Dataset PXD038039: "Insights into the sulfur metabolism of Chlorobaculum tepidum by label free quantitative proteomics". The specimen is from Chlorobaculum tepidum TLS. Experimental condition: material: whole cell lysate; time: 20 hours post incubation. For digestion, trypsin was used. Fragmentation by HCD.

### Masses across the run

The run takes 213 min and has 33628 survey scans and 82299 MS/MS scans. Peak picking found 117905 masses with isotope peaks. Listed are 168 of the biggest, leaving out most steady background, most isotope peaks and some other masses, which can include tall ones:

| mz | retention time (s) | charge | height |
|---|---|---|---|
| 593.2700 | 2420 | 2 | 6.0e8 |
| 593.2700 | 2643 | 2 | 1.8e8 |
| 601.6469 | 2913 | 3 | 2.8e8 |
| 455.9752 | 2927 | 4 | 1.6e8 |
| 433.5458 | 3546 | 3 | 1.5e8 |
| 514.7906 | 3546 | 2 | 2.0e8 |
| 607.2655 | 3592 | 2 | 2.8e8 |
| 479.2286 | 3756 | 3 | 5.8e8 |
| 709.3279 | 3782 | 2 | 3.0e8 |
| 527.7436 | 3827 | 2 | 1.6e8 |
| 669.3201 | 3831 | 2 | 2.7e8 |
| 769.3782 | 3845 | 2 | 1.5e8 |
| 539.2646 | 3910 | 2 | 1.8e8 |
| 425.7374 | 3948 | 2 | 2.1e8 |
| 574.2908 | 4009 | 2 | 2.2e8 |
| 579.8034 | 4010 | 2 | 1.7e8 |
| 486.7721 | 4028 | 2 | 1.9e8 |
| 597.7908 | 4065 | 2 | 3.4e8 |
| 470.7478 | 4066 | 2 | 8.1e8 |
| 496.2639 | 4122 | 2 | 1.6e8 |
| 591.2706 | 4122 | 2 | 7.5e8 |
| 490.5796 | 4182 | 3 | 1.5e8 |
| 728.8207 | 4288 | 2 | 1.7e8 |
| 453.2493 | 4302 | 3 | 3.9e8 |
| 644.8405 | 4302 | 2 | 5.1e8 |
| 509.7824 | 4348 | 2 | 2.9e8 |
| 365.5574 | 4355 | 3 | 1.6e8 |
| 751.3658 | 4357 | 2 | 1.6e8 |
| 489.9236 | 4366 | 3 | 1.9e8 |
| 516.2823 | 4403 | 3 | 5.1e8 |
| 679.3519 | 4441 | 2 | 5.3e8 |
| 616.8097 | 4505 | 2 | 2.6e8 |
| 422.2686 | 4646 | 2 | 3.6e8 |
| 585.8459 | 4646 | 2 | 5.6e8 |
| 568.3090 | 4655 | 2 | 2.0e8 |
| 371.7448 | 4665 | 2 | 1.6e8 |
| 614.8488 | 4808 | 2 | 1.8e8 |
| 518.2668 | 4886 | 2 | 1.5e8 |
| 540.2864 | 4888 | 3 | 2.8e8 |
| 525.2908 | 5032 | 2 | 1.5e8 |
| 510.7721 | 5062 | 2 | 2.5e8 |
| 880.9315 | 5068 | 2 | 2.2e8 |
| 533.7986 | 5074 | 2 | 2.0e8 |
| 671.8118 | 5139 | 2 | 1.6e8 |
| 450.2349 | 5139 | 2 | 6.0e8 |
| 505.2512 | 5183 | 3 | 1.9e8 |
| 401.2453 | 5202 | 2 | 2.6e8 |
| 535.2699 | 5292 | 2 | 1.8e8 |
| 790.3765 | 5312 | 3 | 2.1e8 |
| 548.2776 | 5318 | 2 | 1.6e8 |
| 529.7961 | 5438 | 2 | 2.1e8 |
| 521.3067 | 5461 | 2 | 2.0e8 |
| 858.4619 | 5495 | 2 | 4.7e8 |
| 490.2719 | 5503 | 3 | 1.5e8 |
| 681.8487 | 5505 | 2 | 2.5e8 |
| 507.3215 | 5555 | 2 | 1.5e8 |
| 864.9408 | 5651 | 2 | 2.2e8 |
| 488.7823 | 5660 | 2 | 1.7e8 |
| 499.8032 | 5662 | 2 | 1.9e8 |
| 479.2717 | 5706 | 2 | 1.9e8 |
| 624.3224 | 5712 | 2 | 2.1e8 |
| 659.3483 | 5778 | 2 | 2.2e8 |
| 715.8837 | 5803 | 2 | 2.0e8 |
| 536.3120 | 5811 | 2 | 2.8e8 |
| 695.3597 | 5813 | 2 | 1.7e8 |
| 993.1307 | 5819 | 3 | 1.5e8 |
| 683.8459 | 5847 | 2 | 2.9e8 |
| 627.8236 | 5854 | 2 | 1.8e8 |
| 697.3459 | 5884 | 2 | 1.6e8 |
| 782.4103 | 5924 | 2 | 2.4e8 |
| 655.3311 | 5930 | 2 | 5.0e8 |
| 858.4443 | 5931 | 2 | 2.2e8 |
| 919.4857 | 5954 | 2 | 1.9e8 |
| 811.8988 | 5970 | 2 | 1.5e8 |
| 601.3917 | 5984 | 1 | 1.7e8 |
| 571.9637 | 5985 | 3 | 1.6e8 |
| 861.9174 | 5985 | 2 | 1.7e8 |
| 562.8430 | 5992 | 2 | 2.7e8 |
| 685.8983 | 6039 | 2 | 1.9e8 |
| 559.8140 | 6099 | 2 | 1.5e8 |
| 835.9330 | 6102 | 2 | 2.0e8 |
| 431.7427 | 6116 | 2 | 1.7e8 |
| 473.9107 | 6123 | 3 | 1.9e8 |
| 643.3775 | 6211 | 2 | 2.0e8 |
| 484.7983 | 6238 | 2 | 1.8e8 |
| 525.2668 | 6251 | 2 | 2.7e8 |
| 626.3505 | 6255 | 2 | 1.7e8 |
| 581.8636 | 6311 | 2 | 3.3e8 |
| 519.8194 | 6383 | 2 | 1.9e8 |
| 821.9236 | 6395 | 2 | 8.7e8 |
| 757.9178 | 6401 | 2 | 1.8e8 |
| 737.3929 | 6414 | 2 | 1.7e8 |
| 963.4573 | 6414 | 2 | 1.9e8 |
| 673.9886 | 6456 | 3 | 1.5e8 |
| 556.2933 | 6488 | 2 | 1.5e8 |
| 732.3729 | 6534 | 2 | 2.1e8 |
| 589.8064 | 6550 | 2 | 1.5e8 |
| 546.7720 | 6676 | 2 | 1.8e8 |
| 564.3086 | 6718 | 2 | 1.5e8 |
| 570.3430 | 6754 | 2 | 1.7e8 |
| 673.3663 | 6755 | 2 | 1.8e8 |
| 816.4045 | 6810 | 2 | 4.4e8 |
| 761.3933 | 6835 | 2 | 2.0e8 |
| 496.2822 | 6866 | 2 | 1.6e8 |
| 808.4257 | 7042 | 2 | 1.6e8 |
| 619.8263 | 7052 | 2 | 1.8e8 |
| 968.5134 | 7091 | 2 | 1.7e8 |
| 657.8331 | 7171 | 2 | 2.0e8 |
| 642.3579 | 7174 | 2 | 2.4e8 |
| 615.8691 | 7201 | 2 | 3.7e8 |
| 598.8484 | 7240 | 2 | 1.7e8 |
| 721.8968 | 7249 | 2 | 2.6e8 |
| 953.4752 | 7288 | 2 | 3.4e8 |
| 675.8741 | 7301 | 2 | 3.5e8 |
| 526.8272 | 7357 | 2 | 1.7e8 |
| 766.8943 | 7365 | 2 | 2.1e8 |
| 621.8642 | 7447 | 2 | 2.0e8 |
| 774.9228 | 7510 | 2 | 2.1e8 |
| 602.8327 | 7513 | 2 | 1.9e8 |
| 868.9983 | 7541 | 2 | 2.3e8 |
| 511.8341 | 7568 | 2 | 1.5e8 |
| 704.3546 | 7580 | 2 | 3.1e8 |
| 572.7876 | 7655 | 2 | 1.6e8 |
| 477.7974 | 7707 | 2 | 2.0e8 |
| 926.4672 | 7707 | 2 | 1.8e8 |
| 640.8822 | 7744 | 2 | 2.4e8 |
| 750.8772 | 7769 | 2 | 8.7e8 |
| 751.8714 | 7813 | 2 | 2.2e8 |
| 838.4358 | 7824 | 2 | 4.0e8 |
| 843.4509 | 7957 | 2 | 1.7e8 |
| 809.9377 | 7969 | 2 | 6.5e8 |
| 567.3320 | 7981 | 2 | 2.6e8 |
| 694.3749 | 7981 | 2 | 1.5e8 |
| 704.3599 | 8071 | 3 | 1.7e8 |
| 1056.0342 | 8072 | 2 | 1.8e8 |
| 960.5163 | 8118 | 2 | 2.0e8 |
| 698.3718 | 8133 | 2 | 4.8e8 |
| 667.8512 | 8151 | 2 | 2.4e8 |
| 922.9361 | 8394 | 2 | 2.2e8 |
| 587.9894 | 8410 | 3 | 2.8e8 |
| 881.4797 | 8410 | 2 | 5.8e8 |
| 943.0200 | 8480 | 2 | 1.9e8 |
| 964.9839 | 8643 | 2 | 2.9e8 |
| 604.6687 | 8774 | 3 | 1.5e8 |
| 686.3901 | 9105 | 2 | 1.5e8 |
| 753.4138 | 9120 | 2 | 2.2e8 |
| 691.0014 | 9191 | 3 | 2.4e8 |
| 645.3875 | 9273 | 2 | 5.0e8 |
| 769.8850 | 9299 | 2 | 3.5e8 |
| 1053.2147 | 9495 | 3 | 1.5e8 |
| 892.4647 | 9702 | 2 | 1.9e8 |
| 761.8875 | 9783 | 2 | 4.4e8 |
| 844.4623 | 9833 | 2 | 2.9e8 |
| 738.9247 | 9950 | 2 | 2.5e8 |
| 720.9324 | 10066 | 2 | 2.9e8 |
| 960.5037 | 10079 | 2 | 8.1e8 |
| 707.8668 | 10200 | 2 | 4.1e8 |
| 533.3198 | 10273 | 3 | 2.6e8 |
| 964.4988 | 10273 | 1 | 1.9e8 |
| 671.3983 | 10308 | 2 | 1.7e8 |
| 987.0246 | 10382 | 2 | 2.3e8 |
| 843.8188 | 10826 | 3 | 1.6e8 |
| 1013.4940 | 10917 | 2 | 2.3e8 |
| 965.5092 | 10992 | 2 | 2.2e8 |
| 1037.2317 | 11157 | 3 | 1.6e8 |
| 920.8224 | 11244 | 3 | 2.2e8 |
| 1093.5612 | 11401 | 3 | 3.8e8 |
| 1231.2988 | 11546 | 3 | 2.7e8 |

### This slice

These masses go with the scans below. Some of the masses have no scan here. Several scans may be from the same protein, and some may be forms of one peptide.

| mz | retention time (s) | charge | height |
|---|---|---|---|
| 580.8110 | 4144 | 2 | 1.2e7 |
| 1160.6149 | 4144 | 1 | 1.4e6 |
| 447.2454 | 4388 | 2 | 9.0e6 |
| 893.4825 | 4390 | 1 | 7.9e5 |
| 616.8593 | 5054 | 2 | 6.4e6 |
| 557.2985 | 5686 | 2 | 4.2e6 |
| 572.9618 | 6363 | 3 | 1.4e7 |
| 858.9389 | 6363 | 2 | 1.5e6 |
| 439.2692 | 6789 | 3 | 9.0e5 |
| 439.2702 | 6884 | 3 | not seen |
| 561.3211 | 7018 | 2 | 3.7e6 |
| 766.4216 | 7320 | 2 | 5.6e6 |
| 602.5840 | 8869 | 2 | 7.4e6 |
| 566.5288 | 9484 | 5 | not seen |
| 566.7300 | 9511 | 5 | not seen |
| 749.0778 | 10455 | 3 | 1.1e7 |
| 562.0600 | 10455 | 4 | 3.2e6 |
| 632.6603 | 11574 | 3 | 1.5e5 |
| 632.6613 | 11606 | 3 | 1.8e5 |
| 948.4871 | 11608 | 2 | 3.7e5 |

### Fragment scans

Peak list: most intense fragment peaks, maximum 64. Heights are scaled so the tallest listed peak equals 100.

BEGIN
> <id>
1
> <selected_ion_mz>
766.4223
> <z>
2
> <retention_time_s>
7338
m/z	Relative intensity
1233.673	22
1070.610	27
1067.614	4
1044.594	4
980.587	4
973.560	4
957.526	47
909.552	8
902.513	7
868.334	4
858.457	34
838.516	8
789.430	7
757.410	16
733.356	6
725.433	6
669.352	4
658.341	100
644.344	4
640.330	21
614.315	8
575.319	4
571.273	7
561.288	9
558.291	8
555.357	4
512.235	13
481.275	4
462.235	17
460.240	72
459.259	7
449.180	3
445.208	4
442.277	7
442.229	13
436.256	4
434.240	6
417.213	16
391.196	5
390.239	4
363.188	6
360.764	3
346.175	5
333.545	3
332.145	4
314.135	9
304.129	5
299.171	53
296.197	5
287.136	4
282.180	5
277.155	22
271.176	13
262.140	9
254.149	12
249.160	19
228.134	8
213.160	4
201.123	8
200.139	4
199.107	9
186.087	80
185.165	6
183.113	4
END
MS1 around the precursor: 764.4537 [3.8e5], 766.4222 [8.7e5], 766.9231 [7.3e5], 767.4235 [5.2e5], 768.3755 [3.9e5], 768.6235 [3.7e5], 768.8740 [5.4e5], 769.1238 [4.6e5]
What each peak is:
* 262.140 = y2 +DK
* 363.188 = y3 +T
* 460.240 = y4 +P
* 561.288 = y5 +T
* 658.341 = y6 +P
* 757.410 = y7 +V
* 858.457 = y8 +T
* 957.526 = y9 +V
* 1070.610 = y10 +I
* 1233.673 = y11 +Y
* 186.087 = b2 +AN
* 299.171 = b3 +I
* 462.235 = b4 +Y
* 575.319 = b5 +I
* 442.229 = y4-H2O
* 640.330 = y6-H2O
* 445.208 = b4-NH3
* 558.291 = b5-NH3
* 271.176 = a3
* 434.240 = a4
* 183.113 = int. VT-H2O
* 185.165 = int. IV-CO
* 199.107 = int. PT
* 200.139 = int. NI-CO
* 201.123 = int. VT
* 213.160 = int. IV
* 228.134 = int. NI
* 249.160 = int. IY-CO
* 277.155 = int. IY
* 314.135 = int. PTD
* 390.239 = int. IYI
* 391.196 = int. NIY
* 512.235 = int. PTPTD
Proposed peptides:
1. ANIYIVTVPTPTDK (firm, 99%)
Source protein: UDP-glucose/GDP-mannose dehydrogenase family protein (CT0227, Q8KFU4)

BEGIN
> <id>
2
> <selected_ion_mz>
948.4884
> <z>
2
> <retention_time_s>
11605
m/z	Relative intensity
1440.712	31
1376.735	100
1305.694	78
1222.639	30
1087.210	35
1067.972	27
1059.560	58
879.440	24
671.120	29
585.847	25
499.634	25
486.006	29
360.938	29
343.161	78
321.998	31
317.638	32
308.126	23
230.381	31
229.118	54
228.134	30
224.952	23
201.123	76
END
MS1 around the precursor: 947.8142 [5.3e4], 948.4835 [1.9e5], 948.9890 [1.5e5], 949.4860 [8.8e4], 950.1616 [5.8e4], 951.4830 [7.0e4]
What each peak is:
* 1222.639 = y10
* 1440.712 = y12 +AF
* 229.118 = b2 +DI
* 343.161 = b3 +N
* 1059.560 = y9-CH4SO
* 1305.694 = y11-CH4SO
* 1376.735 = y12-CH4SO
* 201.123 = a2
Proposed peptides:
1. DINIAFVNELAM[Oxidation]IFNR (good, 90%)
Source protein: UDP-glucose/GDP-mannose dehydrogenase family protein (CT0227, Q8KFU4)

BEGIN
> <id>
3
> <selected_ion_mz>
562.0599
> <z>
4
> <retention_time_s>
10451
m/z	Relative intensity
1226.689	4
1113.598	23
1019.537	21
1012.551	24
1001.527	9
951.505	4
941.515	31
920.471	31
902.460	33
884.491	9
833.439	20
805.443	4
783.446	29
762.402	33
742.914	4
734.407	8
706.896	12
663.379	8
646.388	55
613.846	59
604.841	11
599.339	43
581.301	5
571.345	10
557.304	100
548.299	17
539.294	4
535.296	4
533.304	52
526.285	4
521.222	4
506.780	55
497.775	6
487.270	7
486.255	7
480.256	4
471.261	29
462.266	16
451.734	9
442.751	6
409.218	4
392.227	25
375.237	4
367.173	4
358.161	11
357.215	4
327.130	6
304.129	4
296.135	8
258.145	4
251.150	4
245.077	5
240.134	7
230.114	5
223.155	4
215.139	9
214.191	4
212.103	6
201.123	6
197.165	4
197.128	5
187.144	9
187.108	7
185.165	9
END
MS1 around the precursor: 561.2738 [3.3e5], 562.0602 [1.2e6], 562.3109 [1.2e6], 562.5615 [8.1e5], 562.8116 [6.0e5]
What each peak is:
* 375.237 = y3 +SIR
* 462.266 = y4 +S
* 533.304 = y5 +A
* 646.388 = y6 +L
* 783.446 = y7 +H
* 392.227 = y7^2
* 884.491 = y8 +T
* 442.751 = y8^2
* 941.515 = y9 +G
* 471.261 = y9^2
* 1012.551 = y10 +A
* 506.780 = y10^2
* 1113.598 = y11 +T
* 557.304 = y11^2
* 1226.689 = y12 +I
* 613.846 = y12^2
* 663.379 = y13^2 +V
* 706.896 = y14^2 +S
* 357.215 = b3 +KID
* 486.255 = b4 +E
* 599.339 = b5 +L
* 762.402 = b6 +Y
* 833.439 = b7 +A
* 920.471 = b8 +S
* 1019.537 = b9 +V
* 497.775 = y10-H2O^2
* 548.299 = y11-H2O^2
* 604.841 = y12-H2O^2
* 902.460 = b8-H2O
* 451.734 = b8-H2O^2
* 1001.527 = b9-H2O
* 214.191 = a2
* 571.345 = a5
* 734.407 = a6
* 805.443 = a7
* 187.108 = int. SV
* 187.144 = int. IT-CO
* 197.128 = int. IT-H2O
* 201.123 = int. SI
* 212.103 = int. TAG-H2O
* 215.139 = int. IT
* 223.155 = int. HL-CO
* 230.114 = int. TAG
* 240.134 = int. ASV-H2O
* 245.077 = int. DE
* 251.150 = int. HL
* 258.145 = int. ASV
* 296.135 = int. GTH
* 358.161 = int. IDE
* 367.173 = int. AGTH
* 409.218 = int. GTHL
* 521.222 = int. DELY
Proposed peptides:
1. KIDELYASVITAGTHLASSIR (firm, 99%)
Source protein: UDP-glucose/GDP-mannose dehydrogenase family protein (CT0227, Q8KFU4)

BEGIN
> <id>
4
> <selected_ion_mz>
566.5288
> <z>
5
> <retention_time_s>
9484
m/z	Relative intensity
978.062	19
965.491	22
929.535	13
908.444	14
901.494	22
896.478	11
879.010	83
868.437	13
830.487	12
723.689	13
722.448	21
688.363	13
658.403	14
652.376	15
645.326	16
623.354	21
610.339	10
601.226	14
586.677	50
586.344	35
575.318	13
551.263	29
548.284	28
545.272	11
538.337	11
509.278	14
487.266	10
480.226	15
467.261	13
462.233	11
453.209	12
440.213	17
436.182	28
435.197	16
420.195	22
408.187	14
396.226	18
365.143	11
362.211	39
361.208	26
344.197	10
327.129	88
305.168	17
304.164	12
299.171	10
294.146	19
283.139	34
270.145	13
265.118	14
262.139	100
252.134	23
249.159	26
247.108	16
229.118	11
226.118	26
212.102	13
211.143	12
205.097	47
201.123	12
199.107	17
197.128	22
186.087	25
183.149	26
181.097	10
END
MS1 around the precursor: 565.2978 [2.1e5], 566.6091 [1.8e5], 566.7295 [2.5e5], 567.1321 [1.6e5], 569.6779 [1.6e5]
Against scan 1, this peptide measures about 1296.78 Da heavier. Shared peaks include that scan's b2, b3, b4 and b5.
What each peak is:
* 658.403 = y11^2
* 722.448 = y12^2 +K
* 830.487 = y14^2 +TD
* 879.010 = y15^2 +P
* 586.344 = y15^3
* 929.535 = y16^2 +T
* 978.062 = y17^2 +P
* 652.376 = y17^3
* 186.087 = b2 +AN
* 299.171 = b3 +I
* 462.233 = b4 +Y
* 575.318 = b5 +I
* 586.677 = y15^3 M+1
Proposed peptides:
1. ANIYIVTVPTPTDKHNRPVLTPLIR (good, 90%)
Source protein: UDP-glucose/GDP-mannose dehydrogenase family protein (CT0227, Q8KFU4)

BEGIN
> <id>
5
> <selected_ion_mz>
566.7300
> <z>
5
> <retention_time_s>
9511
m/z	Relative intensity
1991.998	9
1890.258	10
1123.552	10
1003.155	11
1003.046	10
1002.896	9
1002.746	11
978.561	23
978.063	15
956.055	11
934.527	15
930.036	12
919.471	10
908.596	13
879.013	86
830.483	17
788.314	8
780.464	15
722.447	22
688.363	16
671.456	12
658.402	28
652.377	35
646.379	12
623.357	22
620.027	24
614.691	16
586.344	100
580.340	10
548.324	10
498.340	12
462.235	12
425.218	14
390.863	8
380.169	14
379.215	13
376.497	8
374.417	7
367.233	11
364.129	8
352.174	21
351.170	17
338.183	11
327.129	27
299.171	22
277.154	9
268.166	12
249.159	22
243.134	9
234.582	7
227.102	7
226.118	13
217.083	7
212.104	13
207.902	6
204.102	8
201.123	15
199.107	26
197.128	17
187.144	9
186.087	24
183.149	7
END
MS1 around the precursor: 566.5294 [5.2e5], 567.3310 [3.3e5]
What each peak is:
* 498.340 = y4
* 908.596 = y8
* 658.402 = y11^2 +HNR
* 722.447 = y12^2 +K
* 830.483 = y14^2 +TD
* 879.013 = y15^2 +P
* 586.344 = y15^3
* 620.027 = y16^3 +T
* 978.063 = y17^2 +P
* 652.377 = y17^3
* 186.087 = b2 +AN
* 299.171 = b3 +I
* 462.235 = b4 +Y
* 197.128 = int. VP
* 199.107 = int. PT
* 201.123 = int. VT
* 217.083 = int. TD
* 249.159 = int. IY-CO
* 277.154 = int. IY
* 978.561 = y17^2 M+1
Proposed peptides:
1. ANIYIVTVPTPTDKHNRPVLTPLIR with an M+1 precursor (good, 90%)
Source protein: UDP-glucose/GDP-mannose dehydrogenase family protein (CT0227, Q8KFU4)

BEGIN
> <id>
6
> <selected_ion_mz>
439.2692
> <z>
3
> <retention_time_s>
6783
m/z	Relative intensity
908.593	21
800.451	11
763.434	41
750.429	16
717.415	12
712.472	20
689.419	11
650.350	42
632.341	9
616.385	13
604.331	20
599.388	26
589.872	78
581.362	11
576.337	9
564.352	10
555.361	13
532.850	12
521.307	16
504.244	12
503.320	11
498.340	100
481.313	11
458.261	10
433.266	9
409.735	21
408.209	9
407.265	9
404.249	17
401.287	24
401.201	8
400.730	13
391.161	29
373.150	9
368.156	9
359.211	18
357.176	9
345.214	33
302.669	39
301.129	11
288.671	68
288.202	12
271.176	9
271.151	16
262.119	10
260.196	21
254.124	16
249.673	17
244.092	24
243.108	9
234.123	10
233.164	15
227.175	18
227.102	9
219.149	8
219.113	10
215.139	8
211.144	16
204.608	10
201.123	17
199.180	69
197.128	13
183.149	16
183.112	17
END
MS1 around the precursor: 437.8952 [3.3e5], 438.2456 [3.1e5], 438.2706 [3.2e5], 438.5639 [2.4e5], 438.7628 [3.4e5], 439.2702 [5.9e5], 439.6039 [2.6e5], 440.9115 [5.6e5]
What each peak is:
* 288.202 = y2 +IR
* 401.287 = y3 +L
* 498.340 = y4 +P
* 249.673 = y4^2
* 599.388 = y5 +T
* 712.472 = y6 +L
* 908.593 = y8 +PV
* 532.850 = y9^2 +R
* 589.872 = y10^2 +N
* 408.209 = b3 +HNR
* 204.608 = b3^2
* 604.331 = b5 +PV
* 302.669 = b5^2
* 717.415 = b6 +L
* 359.211 = b6^2
* 409.735 = b7^2 +T
* 458.261 = b8^2 +P
* 271.176 = y2-NH3
* 481.313 = y4-NH3
* 581.362 = y10-NH3^2
* 800.451 = b7-H2O
* 400.730 = b7-H2O^2
* 576.337 = a5
* 689.419 = a6
* 433.266 = prec-H2O^3
* 183.149 = int. PL-CO
* 197.128 = int. PV
* 211.144 = int. PL
* 215.139 = int. LT
* 271.151 = int. NR
Proposed peptides:
1. HNRPVLTPLIR (firm, 99%)
Source protein: UDP-glucose/GDP-mannose dehydrogenase family protein (CT0227, Q8KFU4)
Probably mixed in: LLENFIK [z=2] - b2 227.175, y2 260.196, y3 407.265, y4 521.307, y5 650.350, y6 763.434

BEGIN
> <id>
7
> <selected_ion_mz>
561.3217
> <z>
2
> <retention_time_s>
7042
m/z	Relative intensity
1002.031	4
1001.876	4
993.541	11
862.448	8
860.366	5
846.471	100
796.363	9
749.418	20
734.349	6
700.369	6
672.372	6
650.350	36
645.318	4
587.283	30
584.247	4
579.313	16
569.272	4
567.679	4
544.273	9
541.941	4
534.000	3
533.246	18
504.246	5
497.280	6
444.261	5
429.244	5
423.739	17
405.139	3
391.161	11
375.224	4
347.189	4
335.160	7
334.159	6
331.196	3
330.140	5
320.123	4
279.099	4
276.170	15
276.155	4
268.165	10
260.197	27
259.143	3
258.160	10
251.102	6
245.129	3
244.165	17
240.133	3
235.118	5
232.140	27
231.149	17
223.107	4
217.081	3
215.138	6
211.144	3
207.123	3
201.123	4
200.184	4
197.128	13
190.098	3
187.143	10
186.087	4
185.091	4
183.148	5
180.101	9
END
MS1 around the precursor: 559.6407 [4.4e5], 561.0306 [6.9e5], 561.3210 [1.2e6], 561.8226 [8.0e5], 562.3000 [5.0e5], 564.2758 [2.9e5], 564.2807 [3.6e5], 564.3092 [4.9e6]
What each peak is:
* 260.197 = y2 +IK
* 375.224 = y3 +D
* 579.313 = y5 +GF
* 650.350 = y6 +A
* 749.418 = y7 +V
* 846.471 = y8 +P
* 423.739 = y8^2
* 993.541 = y9 +F
* 276.170 = b2 +KF
* 862.448 = b8
* 258.160 = b2-H2O
* 259.143 = b2-NH3
* 197.128 = int. PV
* 245.129 = int. FP
* 268.165 = int. PVA
* 320.123 = int. GFD
* 391.161 = int. AGFD
* 587.283 = int. PVAGFD
Proposed peptides:
1. KFPVAGFDIK (firm, 99%)
Source protein: UDP-glucose/GDP-mannose dehydrogenase family protein (CT0227, Q8KFU4)

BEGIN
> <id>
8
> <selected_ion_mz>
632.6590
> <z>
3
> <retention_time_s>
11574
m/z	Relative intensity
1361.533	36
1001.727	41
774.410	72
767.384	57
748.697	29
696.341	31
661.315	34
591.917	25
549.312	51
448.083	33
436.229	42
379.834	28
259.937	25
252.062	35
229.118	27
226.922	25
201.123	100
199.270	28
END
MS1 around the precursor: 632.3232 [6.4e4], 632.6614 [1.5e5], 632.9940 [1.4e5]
What each peak is:
* 436.229 = y3 +FNR
* 549.312 = y4 +I
* 696.341 = y5 +M[Oxidation]
* 767.384 = y6 +A
* 229.118 = b2 +DI
* 201.123 = a2
Proposed peptides:
1. DINIAFVNELAM[Oxidation]IFNR (good, 90%)
Source protein: UDP-glucose/GDP-mannose dehydrogenase family protein (CT0227, Q8KFU4)

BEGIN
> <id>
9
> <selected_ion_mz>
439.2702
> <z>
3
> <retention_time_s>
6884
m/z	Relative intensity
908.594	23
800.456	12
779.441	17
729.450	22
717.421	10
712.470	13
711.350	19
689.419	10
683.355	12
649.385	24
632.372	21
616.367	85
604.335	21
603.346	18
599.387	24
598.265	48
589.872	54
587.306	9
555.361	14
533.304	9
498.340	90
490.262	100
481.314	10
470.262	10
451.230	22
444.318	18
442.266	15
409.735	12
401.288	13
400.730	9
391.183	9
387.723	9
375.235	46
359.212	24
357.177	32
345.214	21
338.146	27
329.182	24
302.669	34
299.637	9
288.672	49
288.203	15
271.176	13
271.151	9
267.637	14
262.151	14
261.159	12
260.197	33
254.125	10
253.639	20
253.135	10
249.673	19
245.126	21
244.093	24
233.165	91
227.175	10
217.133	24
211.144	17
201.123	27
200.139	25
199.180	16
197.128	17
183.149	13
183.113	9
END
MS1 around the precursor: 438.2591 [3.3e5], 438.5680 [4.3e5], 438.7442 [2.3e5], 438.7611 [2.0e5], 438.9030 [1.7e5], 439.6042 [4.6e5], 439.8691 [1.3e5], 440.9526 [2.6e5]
Same precursor as scan 6, but 2 min later. Recurring here: scan 6's y2, y3, y4, y4^2, y5, y6, y8 and y10^2.
What each peak is:
* 288.203 = y2 +IR
* 401.288 = y3 +L
* 498.340 = y4 +P
* 249.673 = y4^2
* 599.387 = y5 +T
* 712.470 = y6 +L
* 908.594 = y8 +PV
* 589.872 = y10^2 +NR
* 253.135 = b4^2
* 604.335 = b5 +V
* 302.669 = b5^2
* 717.421 = b6 +L
* 359.212 = b6^2
* 409.735 = b7^2 +T
* 271.176 = y2-NH3
* 481.314 = y4-NH3
* 391.183 = b3-NH3
* 587.306 = b5-NH3
* 800.456 = b7-H2O
* 400.730 = b7-H2O^2
* 689.419 = a6
Proposed peptides:
1. HNRPVLTPLIR (firm, 99%)
Source protein: UDP-glucose/GDP-mannose dehydrogenase family protein (CT0227, Q8KFU4)
Probably mixed in: AEHLM[Oxidation]LIDLSR [z=3] - y2 262.151, b3 338.146, y3 375.235, b4 451.230, y4 490.262, b5 598.265, y5 603.346, b6 711.350

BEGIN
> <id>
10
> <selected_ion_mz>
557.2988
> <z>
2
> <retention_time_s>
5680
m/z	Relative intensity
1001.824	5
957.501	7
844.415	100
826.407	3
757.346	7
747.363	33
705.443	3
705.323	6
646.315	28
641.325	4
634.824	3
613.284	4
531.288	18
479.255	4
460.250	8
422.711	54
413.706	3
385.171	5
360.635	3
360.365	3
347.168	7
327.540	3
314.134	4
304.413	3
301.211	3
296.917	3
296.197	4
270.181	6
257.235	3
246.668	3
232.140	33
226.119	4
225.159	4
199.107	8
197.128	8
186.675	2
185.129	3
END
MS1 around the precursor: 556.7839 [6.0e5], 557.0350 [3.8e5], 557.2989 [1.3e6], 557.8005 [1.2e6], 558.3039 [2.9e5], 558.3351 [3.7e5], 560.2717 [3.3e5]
What each peak is:
* 232.140 = y2 +GR
* 347.168 = y3 +D
* 460.250 = y4 +I
* 531.288 = y5 +A
* 646.315 = y6 +D
* 747.363 = y7 +T
* 844.415 = y8 +P
* 422.711 = y8^2
* 957.501 = y9 +L
* 479.255 = y9^2
* 270.181 = b3 +GVL
* 826.407 = y8-H2O
* 413.706 = y8-H2O^2
* 185.129 = int. AI
* 199.107 = int. PT
* 314.134 = int. PTD
* 385.171 = int. PTDA
* 613.284 = int. PTDAID
Proposed peptides:
1. GVLPTDAIDGR (firm, 99%)
Source protein: UDP-glucose/GDP-mannose dehydrogenase family protein (CT0227, Q8KFU4)

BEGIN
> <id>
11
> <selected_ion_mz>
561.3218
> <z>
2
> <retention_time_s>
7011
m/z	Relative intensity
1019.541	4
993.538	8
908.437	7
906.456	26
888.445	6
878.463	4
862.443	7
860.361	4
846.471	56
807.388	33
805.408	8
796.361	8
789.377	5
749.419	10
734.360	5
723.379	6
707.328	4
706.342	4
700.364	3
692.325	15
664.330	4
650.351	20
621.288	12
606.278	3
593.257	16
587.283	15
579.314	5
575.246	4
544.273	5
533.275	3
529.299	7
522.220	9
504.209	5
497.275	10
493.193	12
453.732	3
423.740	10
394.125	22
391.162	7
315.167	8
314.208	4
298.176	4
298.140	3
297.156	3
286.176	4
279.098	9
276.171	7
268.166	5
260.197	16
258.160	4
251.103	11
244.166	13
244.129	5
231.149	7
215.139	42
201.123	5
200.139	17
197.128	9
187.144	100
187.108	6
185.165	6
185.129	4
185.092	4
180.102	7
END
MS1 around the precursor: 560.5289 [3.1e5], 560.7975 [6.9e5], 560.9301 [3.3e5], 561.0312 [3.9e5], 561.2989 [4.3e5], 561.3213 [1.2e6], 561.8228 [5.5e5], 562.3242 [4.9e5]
Same precursor as scan 7. Shared peaks include scan 7's b8, y2, y5, y6, y7, y8, y8^2 and y9.
What each peak is:
* 260.197 = y2 +IK
* 579.314 = y5 +GFD
* 650.351 = y6 +A
* 749.419 = y7 +V
* 846.471 = y8 +P
* 423.740 = y8^2
* 993.538 = y9 +F
* 497.275 = y9^2
* 276.171 = b2 +KF
* 862.443 = b8
* 258.160 = b2-H2O
* 268.166 = int. PVA
* 391.162 = int. AGFD
* 587.283 = int. PVAGFD
Proposed peptides:
1. KFPVAGFDIK (firm, 99%)
Source protein: UDP-glucose/GDP-mannose dehydrogenase family protein (CT0227, Q8KFU4)
Probably mixed in: TLVM[Oxidation]AEEALK [z=2] - b2 215.139, b3 314.208, y7 807.388, y8 906.456, y9 1019.541

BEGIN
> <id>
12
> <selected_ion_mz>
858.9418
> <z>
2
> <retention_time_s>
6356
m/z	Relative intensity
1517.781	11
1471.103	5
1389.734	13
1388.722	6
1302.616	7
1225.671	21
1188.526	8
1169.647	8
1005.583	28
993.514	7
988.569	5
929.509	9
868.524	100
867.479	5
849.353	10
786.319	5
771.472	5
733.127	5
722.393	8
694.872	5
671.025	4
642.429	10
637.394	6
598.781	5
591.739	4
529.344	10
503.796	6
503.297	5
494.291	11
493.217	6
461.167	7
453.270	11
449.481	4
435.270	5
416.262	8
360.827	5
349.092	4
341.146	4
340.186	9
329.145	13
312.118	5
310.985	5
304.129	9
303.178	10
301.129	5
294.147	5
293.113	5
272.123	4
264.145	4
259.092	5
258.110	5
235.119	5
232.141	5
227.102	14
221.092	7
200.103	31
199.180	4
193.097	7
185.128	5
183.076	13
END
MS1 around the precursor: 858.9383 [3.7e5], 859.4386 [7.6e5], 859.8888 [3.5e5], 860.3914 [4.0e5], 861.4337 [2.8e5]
What each peak is:
* 232.141 = y2 +GR
* 303.178 = y3 +A
* 416.262 = y4 +L
* 529.344 = y5 +I
* 642.429 = y6 +I
* 771.472 = y7 +E
* 868.524 = y8 +P
* 1005.583 = y9 +H
* 503.297 = y9^2
* 1225.671 = y11 +GY
* 1388.722 = y12 +Y
* 694.872 = y12^2
* 1517.781 = y13 +E
* 200.103 = b2 +AQ
* 329.145 = b3 +E
* 849.353 = b7
* 1188.526 = b10 +PEI
* 494.291 = y9-H2O^2
* 183.076 = b2-NH3
* 312.118 = b3-NH3
* 185.128 = int. LA
* 193.097 = int. YG-CO
* 221.092 = int. YG
* 227.102 = int. PE
* 235.119 = int. HP
* 258.110 = int. QE
* 293.113 = int. EY
* 301.129 = int. YH
* 340.186 = int. PEI
* 453.270 = int. PEII
* 637.394 = int. PEIILA
* 503.796 = y9^2 M+1
Proposed peptides:
1. AQEYGYHPEIILAGR (firm, 99%)
Source protein: UDP-glucose/GDP-mannose dehydrogenase family protein (CT0227, Q8KFU4)

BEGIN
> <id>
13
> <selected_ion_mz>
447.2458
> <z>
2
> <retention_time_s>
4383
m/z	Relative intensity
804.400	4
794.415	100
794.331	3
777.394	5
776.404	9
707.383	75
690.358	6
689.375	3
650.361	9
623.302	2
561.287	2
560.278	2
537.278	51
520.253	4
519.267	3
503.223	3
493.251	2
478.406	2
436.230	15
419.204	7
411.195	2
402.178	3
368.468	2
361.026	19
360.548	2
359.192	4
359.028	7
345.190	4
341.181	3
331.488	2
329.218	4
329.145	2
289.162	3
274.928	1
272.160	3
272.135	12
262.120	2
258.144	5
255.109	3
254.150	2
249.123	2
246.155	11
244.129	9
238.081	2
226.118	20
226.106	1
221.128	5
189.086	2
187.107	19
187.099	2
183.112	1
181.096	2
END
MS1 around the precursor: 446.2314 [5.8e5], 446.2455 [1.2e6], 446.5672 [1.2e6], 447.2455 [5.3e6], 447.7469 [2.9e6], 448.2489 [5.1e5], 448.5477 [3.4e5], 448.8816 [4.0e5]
What each peak is:
* 289.162 = y2 +NR
* 436.230 = y3 +F
* 537.278 = y4 +T
* 650.361 = y5 +L
* 707.383 = y6 +G
* 794.415 = y7 +S
* 187.107 = b2 +VS
* 244.129 = b3 +G
* 272.135 = y2-NH3
* 419.204 = y3-NH3
* 519.267 = y4-H2O
* 520.253 = y4-NH3
* 689.375 = y6-H2O
* 690.358 = y6-NH3
* 345.190 = y6-H2O^2
* 776.404 = y7-H2O
* 777.394 = y7-NH3
* 226.118 = b3-H2O
* 221.128 = int. TF-CO
* 249.123 = int. TF
* 254.150 = int. GLT-H2O
* 258.144 = int. SGL
* 262.120 = int. FN
* 272.160 = int. GLT
* 359.192 = int. SGLT
Proposed peptides:
1. VSGLTFNR (firm, 99%)
Source protein: UDP-glucose/GDP-mannose dehydrogenase family protein (CT0227, Q8KFU4)

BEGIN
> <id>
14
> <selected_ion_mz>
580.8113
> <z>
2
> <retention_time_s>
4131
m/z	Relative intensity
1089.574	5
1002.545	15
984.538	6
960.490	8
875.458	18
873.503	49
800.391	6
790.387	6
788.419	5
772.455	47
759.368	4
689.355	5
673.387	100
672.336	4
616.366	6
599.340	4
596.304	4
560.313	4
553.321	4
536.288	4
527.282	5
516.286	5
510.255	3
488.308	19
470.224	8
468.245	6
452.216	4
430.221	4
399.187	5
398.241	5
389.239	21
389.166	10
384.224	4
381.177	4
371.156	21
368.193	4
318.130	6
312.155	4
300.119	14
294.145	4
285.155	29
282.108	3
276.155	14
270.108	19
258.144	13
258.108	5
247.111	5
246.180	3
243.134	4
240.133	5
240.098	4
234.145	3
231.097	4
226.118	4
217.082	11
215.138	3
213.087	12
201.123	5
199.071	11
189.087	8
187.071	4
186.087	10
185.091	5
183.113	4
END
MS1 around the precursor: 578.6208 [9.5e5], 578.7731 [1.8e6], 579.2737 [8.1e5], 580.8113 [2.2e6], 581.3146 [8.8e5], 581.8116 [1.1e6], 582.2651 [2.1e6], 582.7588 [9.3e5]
What each peak is:
* 276.155 = y2 +EK
* 389.239 = y3 +L
* 488.308 = y4 +V
* 616.366 = y5 +Q
* 673.387 = y6 +G
* 772.455 = y7 +V
* 873.503 = y8 +T
* 1002.545 = y9 +E
* 1089.574 = y10 +S
* 389.166 = b4
* 258.144 = y2-H2O
* 599.340 = y5-NH3
* 984.538 = y9-H2O
* 536.288 = y10-H2O^2
* 270.108 = b3-H2O
* 371.156 = b4-H2O
* 470.224 = b5-H2O
* 183.113 = int. TV-H2O
* 186.087 = int. GQ
* 189.087 = int. SE-CO
* 199.071 = int. SE-H2O
* 201.123 = int. TV
* 213.087 = int. ET-H2O
* 215.138 = int. LE-CO
* 217.082 = int. SE
* 231.097 = int. ET
* 243.134 = int. LE
* 300.119 = int. SET-H2O
* 318.130 = int. SET
* 384.224 = int. VGQV
* 398.241 = int. GQVL
Proposed peptides:
1. ASETVGQVLEK (firm, 99%)
Source protein: UDP-glucose/GDP-mannose dehydrogenase family protein (CT0227, Q8KFU4)
Probably mixed in: NGISVEVTGQR [z=2] - b3 285.155, y5 560.313, y6 689.355, y8 875.458

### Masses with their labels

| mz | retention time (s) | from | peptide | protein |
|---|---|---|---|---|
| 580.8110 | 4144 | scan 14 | ASETVGQVLEK | UDP-glucose/GDP-mannose dehydrogenase family protein (Q8KFU4) |
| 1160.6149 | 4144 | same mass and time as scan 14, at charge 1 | ASETVGQVLEK | UDP-glucose/GDP-mannose dehydrogenase family protein (Q8KFU4) |
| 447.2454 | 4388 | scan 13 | VSGLTFNR | UDP-glucose/GDP-mannose dehydrogenase family protein (Q8KFU4) |
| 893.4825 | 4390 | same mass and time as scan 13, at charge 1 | VSGLTFNR | UDP-glucose/GDP-mannose dehydrogenase family protein (Q8KFU4) |
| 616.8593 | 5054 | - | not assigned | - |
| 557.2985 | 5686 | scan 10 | GVLPTDAIDGR | UDP-glucose/GDP-mannose dehydrogenase family protein (Q8KFU4) |
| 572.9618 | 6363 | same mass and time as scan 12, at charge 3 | AQEYGYHPEIILAGR | UDP-glucose/GDP-mannose dehydrogenase family protein (Q8KFU4) |
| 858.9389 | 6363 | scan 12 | AQEYGYHPEIILAGR | UDP-glucose/GDP-mannose dehydrogenase family protein (Q8KFU4) |
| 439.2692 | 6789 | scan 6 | HNRPVLTPLIR | UDP-glucose/GDP-mannose dehydrogenase family protein (Q8KFU4) |
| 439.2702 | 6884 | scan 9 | HNRPVLTPLIR | UDP-glucose/GDP-mannose dehydrogenase family protein (Q8KFU4) |
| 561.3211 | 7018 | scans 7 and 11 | KFPVAGFDIK | UDP-glucose/GDP-mannose dehydrogenase family protein (Q8KFU4) |
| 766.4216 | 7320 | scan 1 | ANIYIVTVPTPTDK | UDP-glucose/GDP-mannose dehydrogenase family protein (Q8KFU4) |
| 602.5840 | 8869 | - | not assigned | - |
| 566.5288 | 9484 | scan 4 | ANIYIVTVPTPTDKHNRPVLTPLIR | UDP-glucose/GDP-mannose dehydrogenase family protein (Q8KFU4) |
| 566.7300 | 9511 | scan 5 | ANIYIVTVPTPTDKHNRPVLTPLIR with an M+1 precursor | UDP-glucose/GDP-mannose dehydrogenase family protein (Q8KFU4) |
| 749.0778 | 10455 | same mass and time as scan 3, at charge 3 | KIDELYASVITAGTHLASSIR | UDP-glucose/GDP-mannose dehydrogenase family protein (Q8KFU4) |
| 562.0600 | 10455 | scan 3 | KIDELYASVITAGTHLASSIR | UDP-glucose/GDP-mannose dehydrogenase family protein (Q8KFU4) |
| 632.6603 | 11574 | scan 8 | DINIAFVNELAM[Oxidation]IFNR | UDP-glucose/GDP-mannose dehydrogenase family protein (Q8KFU4) |
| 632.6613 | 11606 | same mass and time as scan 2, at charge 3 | DINIAFVNELAM[Oxidation]IFNR | UDP-glucose/GDP-mannose dehydrogenase family protein (Q8KFU4) |
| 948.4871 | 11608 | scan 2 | DINIAFVNELAM[Oxidation]IFNR | UDP-glucose/GDP-mannose dehydrogenase family protein (Q8KFU4) |

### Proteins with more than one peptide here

- Scans 1, 2, 3, 4, 5, 6, 7, 8, 9, 10, 11, 12, 13 and 14: 10 peptides of UDP-glucose/GDP-mannose dehydrogenase family protein (CT0227, Q8KFU4). These scans cover residues 25-34, 86-121, 147-154, 191-211, 225-240, 282-296 and 421-431 of its 432 residues.